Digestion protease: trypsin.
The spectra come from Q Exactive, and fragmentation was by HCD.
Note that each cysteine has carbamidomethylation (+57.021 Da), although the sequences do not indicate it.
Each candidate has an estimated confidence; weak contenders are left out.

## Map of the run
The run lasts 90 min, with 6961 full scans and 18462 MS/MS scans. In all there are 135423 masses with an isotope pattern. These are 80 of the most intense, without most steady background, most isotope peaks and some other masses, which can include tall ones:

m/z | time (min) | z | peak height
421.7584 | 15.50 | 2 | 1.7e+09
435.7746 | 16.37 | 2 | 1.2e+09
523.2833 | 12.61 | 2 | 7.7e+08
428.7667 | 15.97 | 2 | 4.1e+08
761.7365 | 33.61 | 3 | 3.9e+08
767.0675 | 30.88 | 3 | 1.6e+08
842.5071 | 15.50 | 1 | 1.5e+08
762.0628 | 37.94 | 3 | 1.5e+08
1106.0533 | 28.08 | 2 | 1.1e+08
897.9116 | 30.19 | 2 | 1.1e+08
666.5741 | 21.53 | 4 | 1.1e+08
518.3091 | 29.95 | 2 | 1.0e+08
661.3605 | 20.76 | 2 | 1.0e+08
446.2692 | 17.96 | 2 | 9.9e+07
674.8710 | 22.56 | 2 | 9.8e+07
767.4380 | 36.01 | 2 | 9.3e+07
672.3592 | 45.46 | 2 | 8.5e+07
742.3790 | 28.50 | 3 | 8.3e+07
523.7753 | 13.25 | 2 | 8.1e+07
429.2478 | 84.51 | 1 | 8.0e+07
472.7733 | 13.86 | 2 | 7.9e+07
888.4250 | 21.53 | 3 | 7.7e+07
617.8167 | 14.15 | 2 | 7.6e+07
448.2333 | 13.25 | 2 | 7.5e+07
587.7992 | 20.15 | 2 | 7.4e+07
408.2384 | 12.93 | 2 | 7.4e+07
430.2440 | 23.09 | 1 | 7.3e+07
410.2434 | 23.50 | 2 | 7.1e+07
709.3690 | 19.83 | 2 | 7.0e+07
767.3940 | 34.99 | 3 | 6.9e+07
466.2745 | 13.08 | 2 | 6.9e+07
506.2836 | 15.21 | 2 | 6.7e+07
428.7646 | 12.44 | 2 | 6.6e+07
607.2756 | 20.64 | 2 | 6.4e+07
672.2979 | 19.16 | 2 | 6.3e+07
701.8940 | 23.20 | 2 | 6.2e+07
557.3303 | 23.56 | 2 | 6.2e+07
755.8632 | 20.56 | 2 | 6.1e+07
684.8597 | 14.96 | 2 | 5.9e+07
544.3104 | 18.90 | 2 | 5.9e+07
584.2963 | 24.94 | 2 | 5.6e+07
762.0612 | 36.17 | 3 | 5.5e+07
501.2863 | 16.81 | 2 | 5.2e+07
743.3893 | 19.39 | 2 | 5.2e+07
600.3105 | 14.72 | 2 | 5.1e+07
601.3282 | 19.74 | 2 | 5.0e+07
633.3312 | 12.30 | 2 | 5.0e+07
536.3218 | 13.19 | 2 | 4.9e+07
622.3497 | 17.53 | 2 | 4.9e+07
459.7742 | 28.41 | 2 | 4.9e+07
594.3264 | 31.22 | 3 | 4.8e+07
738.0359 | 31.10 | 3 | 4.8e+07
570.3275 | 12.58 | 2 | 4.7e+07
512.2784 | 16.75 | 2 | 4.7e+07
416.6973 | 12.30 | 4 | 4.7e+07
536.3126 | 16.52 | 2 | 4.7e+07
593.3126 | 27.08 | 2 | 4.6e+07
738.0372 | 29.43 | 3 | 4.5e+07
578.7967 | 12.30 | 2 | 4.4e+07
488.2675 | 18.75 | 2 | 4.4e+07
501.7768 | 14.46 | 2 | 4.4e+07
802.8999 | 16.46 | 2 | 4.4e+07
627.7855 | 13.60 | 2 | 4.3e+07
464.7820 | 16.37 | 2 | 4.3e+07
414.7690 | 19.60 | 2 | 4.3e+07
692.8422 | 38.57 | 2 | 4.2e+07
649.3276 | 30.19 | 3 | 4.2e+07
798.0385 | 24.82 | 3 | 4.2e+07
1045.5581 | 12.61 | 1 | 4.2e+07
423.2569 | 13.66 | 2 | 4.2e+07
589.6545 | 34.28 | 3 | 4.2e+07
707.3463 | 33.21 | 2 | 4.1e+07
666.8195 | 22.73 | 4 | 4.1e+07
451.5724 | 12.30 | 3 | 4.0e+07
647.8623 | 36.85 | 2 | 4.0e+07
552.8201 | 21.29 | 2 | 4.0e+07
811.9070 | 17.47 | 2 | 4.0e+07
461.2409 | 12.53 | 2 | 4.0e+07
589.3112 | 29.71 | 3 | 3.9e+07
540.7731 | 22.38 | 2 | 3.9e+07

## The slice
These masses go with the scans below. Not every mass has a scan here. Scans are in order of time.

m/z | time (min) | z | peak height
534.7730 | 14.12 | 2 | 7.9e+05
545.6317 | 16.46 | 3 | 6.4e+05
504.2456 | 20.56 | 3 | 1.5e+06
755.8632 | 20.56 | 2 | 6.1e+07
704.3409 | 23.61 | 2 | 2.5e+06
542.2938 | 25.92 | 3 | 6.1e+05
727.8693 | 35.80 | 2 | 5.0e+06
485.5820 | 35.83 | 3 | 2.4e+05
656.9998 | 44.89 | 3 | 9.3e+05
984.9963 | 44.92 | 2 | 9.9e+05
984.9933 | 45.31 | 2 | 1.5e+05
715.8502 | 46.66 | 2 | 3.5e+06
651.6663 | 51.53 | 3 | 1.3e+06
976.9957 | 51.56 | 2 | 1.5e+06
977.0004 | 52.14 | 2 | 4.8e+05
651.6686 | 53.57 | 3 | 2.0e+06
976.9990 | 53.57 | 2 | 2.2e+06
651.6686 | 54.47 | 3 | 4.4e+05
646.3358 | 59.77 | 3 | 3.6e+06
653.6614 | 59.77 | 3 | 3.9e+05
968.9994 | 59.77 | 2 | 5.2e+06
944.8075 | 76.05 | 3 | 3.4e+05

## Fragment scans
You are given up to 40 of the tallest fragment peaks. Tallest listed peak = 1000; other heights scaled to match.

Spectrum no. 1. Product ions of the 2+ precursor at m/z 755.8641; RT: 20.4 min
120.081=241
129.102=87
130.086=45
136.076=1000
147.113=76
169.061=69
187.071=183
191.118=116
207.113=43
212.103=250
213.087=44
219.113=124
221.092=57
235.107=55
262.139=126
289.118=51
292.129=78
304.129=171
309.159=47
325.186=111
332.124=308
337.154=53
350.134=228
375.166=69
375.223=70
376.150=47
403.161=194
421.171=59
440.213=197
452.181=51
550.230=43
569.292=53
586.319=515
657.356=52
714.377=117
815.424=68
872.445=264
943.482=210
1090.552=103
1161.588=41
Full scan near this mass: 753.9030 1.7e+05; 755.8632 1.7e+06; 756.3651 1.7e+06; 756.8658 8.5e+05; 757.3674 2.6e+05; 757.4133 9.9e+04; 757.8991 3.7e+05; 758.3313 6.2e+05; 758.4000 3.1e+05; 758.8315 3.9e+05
Assignments: 147.113 is y1+ +K | 262.139 is y2+ +D | 375.223 is y3+ +I | 586.319 is y5+ +PN | 657.356 is y6+ +A | 714.377 is y7+ +G | 129.102 is y1-H2O+ | 130.086 is y1-NH3+ | 569.292 is y5-NH3+ | 212.103 is internal PN | 325.186 is internal PNI | 440.213 is internal PNID | 120.081 is immonium F | 136.076 is immonium Y
Match: NEDYFKGAPNIDK
Match confidence: good, 90%

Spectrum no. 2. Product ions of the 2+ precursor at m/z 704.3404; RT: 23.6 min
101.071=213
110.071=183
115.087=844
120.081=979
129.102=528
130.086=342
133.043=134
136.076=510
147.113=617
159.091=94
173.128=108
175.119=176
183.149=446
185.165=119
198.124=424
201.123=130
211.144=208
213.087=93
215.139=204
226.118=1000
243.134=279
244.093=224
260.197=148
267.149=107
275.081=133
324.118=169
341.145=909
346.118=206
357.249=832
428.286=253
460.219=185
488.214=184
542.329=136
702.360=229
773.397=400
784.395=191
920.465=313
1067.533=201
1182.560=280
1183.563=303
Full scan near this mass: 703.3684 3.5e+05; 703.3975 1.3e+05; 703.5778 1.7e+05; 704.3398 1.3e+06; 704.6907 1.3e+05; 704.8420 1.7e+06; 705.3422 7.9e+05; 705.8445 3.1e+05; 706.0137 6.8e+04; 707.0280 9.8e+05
Assignments: 147.113 is y1+ +K | 260.197 is y2+ +I | 357.249 is y3+ +P | 428.286 is y4+ +A | 542.329 is y5+ +N | 702.360 is y6+ +C | 773.397 is y7+ +A | 920.465 is y8+ +F | 1067.533 is y9+ +F | 1182.560 is y10+ +D | 226.118 is b2+ +PQ | 341.145 is b3+ +D | 488.214 is b4+ +F | 129.102 is y1-H2O+ | 130.086 is y1-NH3+ | 324.118 is b3-NH3+ | 198.124 is a2+ | 460.219 is a4+ | 183.149 is internal PI-CO | 211.144 is internal PI | 244.093 is internal QD | 275.081 is internal CN | 346.118 is internal ACN | 101.071 is immonium Q | 120.081 is immonium F | 133.043 is immonium C(cam) | 1183.563 is y10+ isotope
Match: PQDFFACNAPIK
Match confidence: firm, 99%

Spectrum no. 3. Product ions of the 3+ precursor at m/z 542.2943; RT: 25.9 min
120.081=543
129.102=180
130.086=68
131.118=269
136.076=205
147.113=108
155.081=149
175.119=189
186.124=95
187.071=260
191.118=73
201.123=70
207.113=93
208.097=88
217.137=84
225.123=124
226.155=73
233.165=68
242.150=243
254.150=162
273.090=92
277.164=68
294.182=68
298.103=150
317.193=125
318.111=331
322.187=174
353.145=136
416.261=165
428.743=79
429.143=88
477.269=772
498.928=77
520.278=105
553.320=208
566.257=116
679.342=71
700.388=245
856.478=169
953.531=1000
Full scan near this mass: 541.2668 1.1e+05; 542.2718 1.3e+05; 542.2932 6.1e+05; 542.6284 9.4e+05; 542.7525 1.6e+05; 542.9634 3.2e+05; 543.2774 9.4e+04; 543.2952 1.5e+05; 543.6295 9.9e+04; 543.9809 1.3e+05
Assignments: 175.119 is y1+ +R | 317.193 is y3+ +AA | 416.261 is y4+ +V | 553.320 is y5+ +H | 277.164 is y5++ | 700.388 is y6+ +F | 856.478 is y8+ +GV | 428.743 is y8++ | 953.531 is y9+ +P | 477.269 is y9++ | 242.150 is b2+ +IQ | 225.123 is b2-NH3+ | 155.081 is internal PG | 187.071 is internal GE | 254.150 is internal PGV | 318.111 is internal GEM | 120.081 is immonium F
Match: IQGEMLPGVFHVAAR
Match confidence: firm, 99%

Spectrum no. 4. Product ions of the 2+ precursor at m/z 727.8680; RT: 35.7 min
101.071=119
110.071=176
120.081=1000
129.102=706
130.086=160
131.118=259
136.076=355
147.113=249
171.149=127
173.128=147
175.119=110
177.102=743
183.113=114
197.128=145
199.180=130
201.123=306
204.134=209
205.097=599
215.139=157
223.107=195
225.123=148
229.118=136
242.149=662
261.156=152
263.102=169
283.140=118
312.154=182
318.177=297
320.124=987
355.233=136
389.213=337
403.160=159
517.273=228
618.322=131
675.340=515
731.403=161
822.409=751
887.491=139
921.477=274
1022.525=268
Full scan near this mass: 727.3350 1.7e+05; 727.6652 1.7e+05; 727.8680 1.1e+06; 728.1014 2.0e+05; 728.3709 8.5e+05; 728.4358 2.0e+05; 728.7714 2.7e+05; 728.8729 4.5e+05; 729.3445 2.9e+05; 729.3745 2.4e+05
Assignments: 147.113 is y1+ +K | 261.156 is y2+ +N | 318.177 is y3+ +G | 389.213 is y4+ +A | 517.273 is y6+ +GA | 618.322 is y7+ +T | 675.340 is y8+ +G | 822.409 is y9+ +F | 921.477 is y10+ +V | 1022.525 is y11+ +T | 205.097 is b2+ +GF | 320.124 is b3+ +D | 129.102 is y1-H2O+ | 130.086 is y1-NH3+ | 177.102 is a2+ | 173.128 is internal TV-CO | 183.113 is internal TV-H2O | 197.128 is internal LT-H2O | 201.123 is internal TV | 215.139 is internal LT | 229.118 is internal DL | 263.102 is internal FD | 120.081 is immonium F
Match: GFDLTVFGTGAAGNK
Match confidence: firm, 99%

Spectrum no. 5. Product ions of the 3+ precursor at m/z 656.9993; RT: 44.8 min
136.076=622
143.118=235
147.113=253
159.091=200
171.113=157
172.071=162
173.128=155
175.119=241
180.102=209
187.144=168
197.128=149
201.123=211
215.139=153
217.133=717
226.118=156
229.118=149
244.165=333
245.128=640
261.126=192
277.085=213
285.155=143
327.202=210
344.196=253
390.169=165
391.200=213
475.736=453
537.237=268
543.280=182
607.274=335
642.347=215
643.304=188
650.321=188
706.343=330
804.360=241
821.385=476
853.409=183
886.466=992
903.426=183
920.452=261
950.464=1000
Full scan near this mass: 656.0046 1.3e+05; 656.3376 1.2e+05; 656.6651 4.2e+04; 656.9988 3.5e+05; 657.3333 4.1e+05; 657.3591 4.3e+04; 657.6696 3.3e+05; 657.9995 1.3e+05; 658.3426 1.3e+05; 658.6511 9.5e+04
Assignments: 147.113 is y1+ +K | 244.165 is y2+ +P | 391.200 is y3+ +M(ox) | 607.274 is y5+ +SE | 706.343 is y6+ +V | 853.409 is y7+ +F | 950.464 is y8+ +P | 475.736 is y8++ | 261.126 is b2+ +LM(ox) | 390.169 is b3+ +E | 537.237 is b4+ +F | 650.321 is b5+ +L | 821.385 is b7+ +GN | 920.452 is b8+ +V | 327.202 is y3-CH4SO+ | 543.280 is y5-CH4SO+ | 642.347 is y6-CH4SO+ | 886.466 is y8-CH4SO+ | 197.128 is b2-CH4SO+ | 804.360 is b7-NH3+ | 903.426 is b8-NH3+ | 143.118 is internal LG-CO | 171.113 is internal LG | 172.071 is internal GN | 217.133 is internal PF-CO | 245.128 is internal PF | 277.085 is internal M(ox)E | 285.155 is internal LGN | 344.196 is internal VPF
Match: LM(ox)EFLGNVVPFVSEM(ox)PK
Match confidence: firm, 99%

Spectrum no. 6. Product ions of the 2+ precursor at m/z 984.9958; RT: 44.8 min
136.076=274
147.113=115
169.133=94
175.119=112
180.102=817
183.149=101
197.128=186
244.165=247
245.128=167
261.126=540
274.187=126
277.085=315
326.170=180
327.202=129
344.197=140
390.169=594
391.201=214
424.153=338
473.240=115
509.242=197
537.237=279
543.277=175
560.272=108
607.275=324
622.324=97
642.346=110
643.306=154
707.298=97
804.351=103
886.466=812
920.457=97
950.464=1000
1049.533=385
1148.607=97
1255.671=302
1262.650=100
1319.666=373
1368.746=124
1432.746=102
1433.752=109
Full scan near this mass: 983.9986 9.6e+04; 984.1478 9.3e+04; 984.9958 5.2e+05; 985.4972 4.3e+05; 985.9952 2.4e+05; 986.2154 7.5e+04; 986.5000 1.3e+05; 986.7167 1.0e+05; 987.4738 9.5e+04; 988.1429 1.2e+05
Same neutral mass as scan 5, at another charge and at about the same time. Recurring here: scan 5's b3+, b4+, b8+, y1+, y2+, y3+, y5+ and y8+.
Assignments: 147.113 is y1+ +K | 244.165 is y2+ +P | 391.201 is y3+ +M(ox) | 607.275 is y5+ +SE | 950.464 is y8+ +PFV | 1049.533 is y9+ +V | 1148.607 is y10+ +V | 1262.650 is y11+ +N | 1319.666 is y12+ +G | 1432.746 is y13+ +L | 261.126 is b2+ +LM(ox) | 390.169 is b3+ +E | 537.237 is b4+ +F | 920.457 is b8+ | 327.202 is y3-CH4SO+ | 543.277 is y5-CH4SO+ | 642.346 is y6-CH4SO+ | 886.466 is y8-CH4SO+ | 1255.671 is y12-CH4SO+ | 1368.746 is y13-CH4SO+ | 197.128 is b2-CH4SO+ | 326.170 is b3-CH4SO+ | 473.240 is b4-CH4SO+ | 509.242 is a4+ | 245.128 is internal PF | 277.085 is internal M(ox)E | 344.197 is internal VPF | 424.153 is internal M(ox)EF | 560.272 is internal PFVSE | 1433.752 is y13+ isotope
Match: LM(ox)EFLGNVVPFVSEM(ox)PK
Match confidence: firm, 99%

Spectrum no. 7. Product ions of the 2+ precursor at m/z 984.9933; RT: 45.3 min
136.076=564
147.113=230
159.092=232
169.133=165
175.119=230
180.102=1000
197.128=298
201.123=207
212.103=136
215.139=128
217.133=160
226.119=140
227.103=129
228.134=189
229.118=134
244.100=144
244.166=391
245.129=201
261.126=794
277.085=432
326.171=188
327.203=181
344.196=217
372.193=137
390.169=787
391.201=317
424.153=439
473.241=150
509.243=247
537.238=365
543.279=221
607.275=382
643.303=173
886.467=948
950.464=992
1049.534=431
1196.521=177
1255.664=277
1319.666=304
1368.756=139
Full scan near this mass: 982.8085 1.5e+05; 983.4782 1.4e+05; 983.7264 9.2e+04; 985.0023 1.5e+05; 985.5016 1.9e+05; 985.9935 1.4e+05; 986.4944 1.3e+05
The same neutral mass as scan 5, at another charge. Shared peaks include scan 5's b2+, b3+, b4+, y1+, y2+, y3+, y5+ and y8+.
Assignments: 147.113 is y1+ +K | 244.166 is y2+ +P | 391.201 is y3+ +M(ox) | 607.275 is y5+ +SE | 950.464 is y8+ +PFV | 1049.534 is y9+ +V | 1319.666 is y12+ +GNV | 261.126 is b2+ +LM(ox) | 390.169 is b3+ +E | 537.238 is b4+ +F | 327.203 is y3-CH4SO+ | 543.279 is y5-CH4SO+ | 886.467 is y8-CH4SO+ | 1255.664 is y12-CH4SO+ | 1368.756 is y13-CH4SO+ | 197.128 is b2-CH4SO+ | 326.171 is b3-CH4SO+ | 473.241 is b4-CH4SO+ | 509.243 is a4+ | 344.196 is internal VPF | 424.153 is internal M(ox)EF
Match: LM(ox)EFLGNVVPFVSEM(ox)PK
Match confidence: firm, 99%

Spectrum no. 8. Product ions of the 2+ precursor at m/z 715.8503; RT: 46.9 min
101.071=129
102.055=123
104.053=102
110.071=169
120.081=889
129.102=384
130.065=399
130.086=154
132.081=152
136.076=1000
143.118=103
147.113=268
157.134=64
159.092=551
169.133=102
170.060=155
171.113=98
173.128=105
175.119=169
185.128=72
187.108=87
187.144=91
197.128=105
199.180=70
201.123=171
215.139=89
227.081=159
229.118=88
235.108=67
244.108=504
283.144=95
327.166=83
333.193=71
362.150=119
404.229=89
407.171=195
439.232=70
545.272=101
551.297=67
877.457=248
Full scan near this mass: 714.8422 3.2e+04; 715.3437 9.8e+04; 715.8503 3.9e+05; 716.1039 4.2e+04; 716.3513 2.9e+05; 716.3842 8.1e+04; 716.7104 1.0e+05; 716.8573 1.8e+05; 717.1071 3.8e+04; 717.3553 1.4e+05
Assignments: 147.113 is y1+ +K | 333.193 is y2+ +W | 404.229 is y3+ +A | 551.297 is y4+ +F | 877.457 is y8+ | 439.232 is y8++ | 244.108 is b2+ +WG | 407.171 is b3+ +Y | 129.102 is y1-H2O+ | 130.086 is y1-NH3+ | 327.166 is internal PSAA | 545.272 is internal PSAAFA | 120.081 is immonium F | 136.076 is immonium Y | 159.092 is immonium W
Match: WGYFPSAAFAWK
Match confidence: firm, 99%

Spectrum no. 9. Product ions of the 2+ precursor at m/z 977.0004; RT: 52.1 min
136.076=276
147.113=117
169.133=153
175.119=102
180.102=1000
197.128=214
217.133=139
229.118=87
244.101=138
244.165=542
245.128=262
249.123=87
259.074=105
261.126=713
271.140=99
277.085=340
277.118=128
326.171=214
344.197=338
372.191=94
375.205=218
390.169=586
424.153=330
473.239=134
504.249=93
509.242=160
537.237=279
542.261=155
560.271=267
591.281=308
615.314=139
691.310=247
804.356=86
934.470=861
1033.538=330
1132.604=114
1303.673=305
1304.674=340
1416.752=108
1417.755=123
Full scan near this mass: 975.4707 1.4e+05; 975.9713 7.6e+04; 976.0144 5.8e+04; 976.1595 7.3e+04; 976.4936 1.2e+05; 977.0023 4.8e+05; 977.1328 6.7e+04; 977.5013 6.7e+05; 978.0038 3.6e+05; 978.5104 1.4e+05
Compared with scan 7, the neutral mass is about 15.99 Da lighter. Recurring here: that scan's b2+, b3+, b4+, y1+ and y2+. Shifted by that mass: scan 7's y5+ to 591.281, y8+ to 934.470, y9+ to 1033.538, y12+ to 1303.673.
Assignments: 147.113 is y1+ +K | 244.165 is y2+ +P | 375.205 is y3+ +M | 504.249 is y4+ +E | 591.281 is y5+ +S | 934.470 is y8+ +PFV | 1033.538 is y9+ +V | 1132.604 is y10+ +V | 1303.673 is y12+ +GN | 1416.752 is y13+ +L | 261.126 is b2+ +LM(ox) | 390.169 is b3+ +E | 537.237 is b4+ +F | 615.314 is y11-NH3++ | 197.128 is b2-CH4SO+ | 326.171 is b3-CH4SO+ | 473.239 is b4-CH4SO+ | 804.356 is b7-NH3+ | 509.242 is a4+ | 217.133 is internal PF-CO | 245.128 is internal PF | 249.123 is internal EF-CO | 259.074 is internal M(ox)E-H2O | 271.140 is internal GNV | 277.085 is internal M(ox)E | 277.118 is internal EF | 344.197 is internal VPF | 424.153 is internal M(ox)EF | 560.271 is internal PFVSE | 691.310 is internal PFVSEM | 1304.674 is y12+ isotope | 1417.755 is y13+ isotope
Match: LM(ox)EFLGNVVPFVSEMPK
Match confidence: firm, 99%

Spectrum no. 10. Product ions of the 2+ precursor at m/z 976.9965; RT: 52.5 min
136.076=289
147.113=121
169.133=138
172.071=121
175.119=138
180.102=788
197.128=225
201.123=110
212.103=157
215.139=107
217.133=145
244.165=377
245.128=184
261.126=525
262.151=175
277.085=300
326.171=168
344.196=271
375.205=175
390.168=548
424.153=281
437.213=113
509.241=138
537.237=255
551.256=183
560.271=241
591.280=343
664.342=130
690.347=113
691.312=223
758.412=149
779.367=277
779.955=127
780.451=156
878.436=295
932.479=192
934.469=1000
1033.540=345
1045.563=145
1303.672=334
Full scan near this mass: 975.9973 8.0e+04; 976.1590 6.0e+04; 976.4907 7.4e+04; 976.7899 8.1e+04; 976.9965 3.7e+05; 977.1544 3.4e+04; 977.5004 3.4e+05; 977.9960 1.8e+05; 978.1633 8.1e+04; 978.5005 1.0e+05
The same precursor as scan 9 and at about the same time. The peaks in common include scan 9's b4+, y1+, y2+, y3+, y5+, y8+, y9+ and y12+.
Assignments: 147.113 is y1+ +K | 244.165 is y2+ +P | 375.205 is y3+ +M | 591.280 is y5+ +SE | 690.347 is y6+ +V | 934.469 is y8+ +PF | 1033.540 is y9+ +V | 1303.672 is y12+ +GNV | 261.126 is b2+ +LM(ox) | 390.168 is b3+ +E | 537.237 is b4+ +F | 197.128 is b2-CH4SO+ | 326.171 is b3-CH4SO+ | 509.241 is a4+ | 172.071 is internal GN | 217.133 is internal PF-CO | 245.128 is internal PF | 277.085 is internal M(ox)E | 344.196 is internal VPF | 424.153 is internal M(ox)EF | 560.271 is internal PFVSE | 691.312 is internal PFVSEM
Match: LM(ox)EFLGNVVPFVSEMPK
Match confidence: firm, 99%

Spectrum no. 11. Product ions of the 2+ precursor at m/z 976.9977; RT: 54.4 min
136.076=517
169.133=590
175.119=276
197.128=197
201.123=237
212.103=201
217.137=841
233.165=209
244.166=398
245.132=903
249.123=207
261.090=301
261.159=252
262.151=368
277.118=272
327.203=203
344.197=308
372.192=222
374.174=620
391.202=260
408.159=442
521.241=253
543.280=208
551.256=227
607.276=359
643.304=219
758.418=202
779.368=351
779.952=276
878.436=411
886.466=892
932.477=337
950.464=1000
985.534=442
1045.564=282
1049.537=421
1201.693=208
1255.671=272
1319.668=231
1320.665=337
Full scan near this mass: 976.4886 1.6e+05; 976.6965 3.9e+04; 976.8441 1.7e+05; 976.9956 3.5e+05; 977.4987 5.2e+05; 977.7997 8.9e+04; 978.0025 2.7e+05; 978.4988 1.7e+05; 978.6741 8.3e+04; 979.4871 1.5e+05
Compared with scan 7, the neutral mass is about 15.99 Da lighter. Shared peaks include that scan's y2+, y3+, y5+, y8+, y9+ and y12+. Shifted by that mass: that scan's b2+ to 245.132, b3+ to 374.174, b4+ to 521.241.
Assignments: 244.166 is y2+ +PK | 391.202 is y3+ +M(ox) | 607.276 is y5+ +SE | 950.464 is y8+ +PFV | 1049.537 is y9+ +V | 1319.668 is y12+ +GNV | 245.132 is b2+ +LM | 374.174 is b3+ +E | 521.241 is b4+ +F | 327.203 is y3-CH4SO+ | 543.280 is y5-CH4SO+ | 886.466 is y8-CH4SO+ | 985.534 is y9-CH4SO+ | 1255.671 is y12-CH4SO+ | 217.137 is a2+ | 169.133 is internal VP-CO | 197.128 is internal VP | 233.165 is internal FL-CO | 249.123 is internal EF-CO | 261.090 is internal ME | 261.159 is internal FL | 277.118 is internal EF | 344.197 is internal VPF | 408.159 is internal MEF | 1320.665 is y12+ isotope
Match: LMEFLGNVVPFVSEM(ox)PK
Match confidence: firm, 99%

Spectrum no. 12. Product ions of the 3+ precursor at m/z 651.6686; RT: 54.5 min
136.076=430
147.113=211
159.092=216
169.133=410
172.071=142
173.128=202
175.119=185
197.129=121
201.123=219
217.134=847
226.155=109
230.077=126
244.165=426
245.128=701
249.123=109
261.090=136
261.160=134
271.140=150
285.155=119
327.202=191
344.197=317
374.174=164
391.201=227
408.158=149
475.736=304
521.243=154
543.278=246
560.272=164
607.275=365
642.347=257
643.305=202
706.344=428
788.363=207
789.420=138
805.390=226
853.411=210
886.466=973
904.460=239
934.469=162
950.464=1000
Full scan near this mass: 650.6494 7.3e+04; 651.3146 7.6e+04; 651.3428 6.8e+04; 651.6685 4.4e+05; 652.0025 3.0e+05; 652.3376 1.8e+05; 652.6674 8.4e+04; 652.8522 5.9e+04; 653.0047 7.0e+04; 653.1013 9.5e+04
The same neutral mass as scan 11, at another charge and at about the same time. Recurring here: scan 11's b2+, b3+, b4+, y2+, y3+, y5+ and y8+.
Assignments: 147.113 is y1+ +K | 244.165 is y2+ +P | 391.201 is y3+ +M(ox) | 607.275 is y5+ +SE | 706.344 is y6+ +V | 853.411 is y7+ +F | 950.464 is y8+ +P | 475.736 is y8++ | 245.128 is b2+ +LM | 374.174 is b3+ +E | 521.243 is b4+ +F | 805.390 is b7+ +LGN | 904.460 is b8+ +V | 226.155 is y2-H2O+ | 327.202 is y3-CH4SO+ | 543.278 is y5-CH4SO+ | 642.347 is y6-CH4SO+ | 886.466 is y8-CH4SO+ | 788.363 is b7-NH3+ | 217.134 is a2+ | 169.133 is internal VP-CO | 172.071 is internal GN | 197.129 is internal VP | 261.090 is internal ME | 261.160 is internal FL | 271.140 is internal GNV | 285.155 is internal LGN | 344.197 is internal VPF | 408.158 is internal MEF | 560.272 is internal PFVSE
Match: LMEFLGNVVPFVSEM(ox)PK
Match confidence: firm, 99%

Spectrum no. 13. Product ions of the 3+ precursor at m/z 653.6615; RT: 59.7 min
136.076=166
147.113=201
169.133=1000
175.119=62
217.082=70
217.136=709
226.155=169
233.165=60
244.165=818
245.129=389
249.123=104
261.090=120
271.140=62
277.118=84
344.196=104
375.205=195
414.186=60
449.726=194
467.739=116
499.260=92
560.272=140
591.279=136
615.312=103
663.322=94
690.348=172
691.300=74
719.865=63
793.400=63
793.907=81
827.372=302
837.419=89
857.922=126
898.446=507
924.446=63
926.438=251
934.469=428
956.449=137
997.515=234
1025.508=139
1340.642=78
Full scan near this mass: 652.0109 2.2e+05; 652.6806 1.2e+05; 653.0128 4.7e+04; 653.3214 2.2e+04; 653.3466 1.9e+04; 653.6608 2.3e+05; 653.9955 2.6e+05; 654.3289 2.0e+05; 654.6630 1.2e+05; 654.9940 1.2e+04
Assignments: none made
Match: no peptide assigned

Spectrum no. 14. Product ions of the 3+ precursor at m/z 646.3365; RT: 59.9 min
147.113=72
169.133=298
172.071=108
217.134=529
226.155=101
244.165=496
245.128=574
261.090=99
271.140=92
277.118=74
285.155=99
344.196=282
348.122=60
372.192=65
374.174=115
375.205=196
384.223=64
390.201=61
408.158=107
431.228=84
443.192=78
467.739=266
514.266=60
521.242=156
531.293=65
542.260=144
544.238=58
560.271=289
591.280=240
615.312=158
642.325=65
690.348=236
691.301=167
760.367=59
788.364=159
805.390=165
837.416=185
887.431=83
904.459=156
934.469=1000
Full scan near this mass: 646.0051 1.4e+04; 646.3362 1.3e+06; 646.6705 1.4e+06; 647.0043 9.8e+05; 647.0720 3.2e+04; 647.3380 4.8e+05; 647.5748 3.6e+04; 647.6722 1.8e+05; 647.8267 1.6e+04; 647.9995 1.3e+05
Compared with scan 10, this peptide measures about 15.99 Da lighter. The peaks in common include scan 10's y1+, y2+, y3+, y5+, y6+ and y8+. Shifted by that mass: that scan's b2+ to 245.128, b3+ to 374.174, b4+ to 521.242.
Assignments: 147.113 is y1+ +K | 244.165 is y2+ +P | 375.205 is y3+ +M | 591.280 is y5+ +SE | 690.348 is y6+ +V | 837.416 is y7+ +F | 934.469 is y8+ +P | 467.739 is y8++ | 245.128 is b2+ +LM | 374.174 is b3+ +E | 521.242 is b4+ +F | 805.390 is b7+ +LGN | 904.459 is b8+ +V | 226.155 is y2-H2O+ | 615.312 is y11-NH3++ | 788.364 is b7-NH3+ | 887.431 is b8-NH3+ | 217.134 is a2+ | 172.071 is internal GN | 261.090 is internal ME | 271.140 is internal GNV | 277.118 is internal EF | 285.155 is internal LGN | 344.196 is internal VPF | 348.122 is internal SEM | 372.192 is internal EFL-H2O | 384.223 is internal LGNV | 390.201 is internal EFL | 408.158 is internal MEF | 431.228 is internal PFVS | 560.271 is internal PFVSE
Match: LMEFLGNVVPFVSEMPK
Match confidence: firm, 99%

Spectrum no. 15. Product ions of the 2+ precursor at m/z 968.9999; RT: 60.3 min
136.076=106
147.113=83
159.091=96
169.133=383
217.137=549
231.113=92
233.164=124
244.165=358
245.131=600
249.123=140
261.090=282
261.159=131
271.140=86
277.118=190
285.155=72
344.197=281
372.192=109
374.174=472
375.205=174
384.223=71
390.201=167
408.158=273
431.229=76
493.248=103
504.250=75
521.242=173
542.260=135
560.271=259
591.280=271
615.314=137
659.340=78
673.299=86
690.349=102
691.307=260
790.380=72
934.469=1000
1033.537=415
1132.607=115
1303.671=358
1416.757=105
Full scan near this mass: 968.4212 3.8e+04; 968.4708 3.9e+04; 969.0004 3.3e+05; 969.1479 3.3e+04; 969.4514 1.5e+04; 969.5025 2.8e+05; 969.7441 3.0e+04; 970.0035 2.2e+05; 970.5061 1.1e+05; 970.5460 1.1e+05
Same neutral mass as scan 14, in a different charge state and at about the same time. The peaks in common include that scan's b3+, b4+, y1+, y2+, y3+, y5+, y6+ and y8+.
Assignments: 147.113 is y1+ +K | 244.165 is y2+ +P | 375.205 is y3+ +M | 504.250 is y4+ +E | 591.280 is y5+ +S | 690.349 is y6+ +V | 934.469 is y8+ +PF | 1033.537 is y9+ +V | 1132.607 is y10+ +V | 1303.671 is y12+ +GN | 1416.757 is y13+ +L | 245.131 is b2+ +LM | 374.174 is b3+ +E | 521.242 is b4+ +F | 615.314 is y11-NH3++ | 217.137 is a2+ | 493.248 is a4+ | 233.164 is internal FL-CO | 249.123 is internal EF-CO | 261.090 is internal ME | 261.159 is internal FL | 271.140 is internal GNV | 277.118 is internal EF | 285.155 is internal LGN | 344.197 is internal VPF | 372.192 is internal EFL-H2O | 384.223 is internal LGNV | 390.201 is internal EFL | 408.158 is internal MEF | 431.229 is internal PFVS | 560.271 is internal PFVSE | 691.307 is internal PFVSEM
Match: LMEFLGNVVPFVSEMPK
Match confidence: firm, 99%

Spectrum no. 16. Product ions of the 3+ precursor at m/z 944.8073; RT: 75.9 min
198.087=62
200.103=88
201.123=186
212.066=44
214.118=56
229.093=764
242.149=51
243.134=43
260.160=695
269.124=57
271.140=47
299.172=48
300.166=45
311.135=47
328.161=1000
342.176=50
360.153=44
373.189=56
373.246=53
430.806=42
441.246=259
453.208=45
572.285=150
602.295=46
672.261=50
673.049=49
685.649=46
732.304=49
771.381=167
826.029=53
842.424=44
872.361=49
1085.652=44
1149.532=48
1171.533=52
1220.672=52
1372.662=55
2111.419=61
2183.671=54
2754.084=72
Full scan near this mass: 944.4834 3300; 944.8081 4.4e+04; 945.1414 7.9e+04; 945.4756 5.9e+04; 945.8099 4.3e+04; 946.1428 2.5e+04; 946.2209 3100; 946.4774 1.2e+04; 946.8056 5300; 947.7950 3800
Assignments: none made
Match: unidentified

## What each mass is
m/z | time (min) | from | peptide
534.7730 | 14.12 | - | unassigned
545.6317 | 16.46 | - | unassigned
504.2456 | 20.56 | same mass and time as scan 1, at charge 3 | NEDYFKGAPNIDK
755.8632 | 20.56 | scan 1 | NEDYFKGAPNIDK
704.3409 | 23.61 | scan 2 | PQDFFACNAPIK
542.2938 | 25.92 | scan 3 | IQGEMLPGVFHVAAR
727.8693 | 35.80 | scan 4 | GFDLTVFGTGAAGNK
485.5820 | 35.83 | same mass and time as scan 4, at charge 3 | GFDLTVFGTGAAGNK
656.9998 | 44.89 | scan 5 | LM(ox)EFLGNVVPFVSEM(ox)PK
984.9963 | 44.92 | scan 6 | LM(ox)EFLGNVVPFVSEM(ox)PK
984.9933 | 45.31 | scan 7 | LM(ox)EFLGNVVPFVSEM(ox)PK
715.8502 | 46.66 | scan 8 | WGYFPSAAFAWK
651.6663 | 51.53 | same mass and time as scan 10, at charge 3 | LM(ox)EFLGNVVPFVSEMPK
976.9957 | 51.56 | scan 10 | LM(ox)EFLGNVVPFVSEMPK
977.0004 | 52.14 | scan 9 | LM(ox)EFLGNVVPFVSEMPK
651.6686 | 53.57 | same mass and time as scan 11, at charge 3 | LMEFLGNVVPFVSEM(ox)PK
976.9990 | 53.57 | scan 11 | LMEFLGNVVPFVSEM(ox)PK
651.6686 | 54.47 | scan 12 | LMEFLGNVVPFVSEM(ox)PK
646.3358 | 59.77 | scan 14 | LMEFLGNVVPFVSEMPK
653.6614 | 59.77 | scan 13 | unassigned
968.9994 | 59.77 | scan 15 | LMEFLGNVVPFVSEMPK
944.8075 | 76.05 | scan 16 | unassigned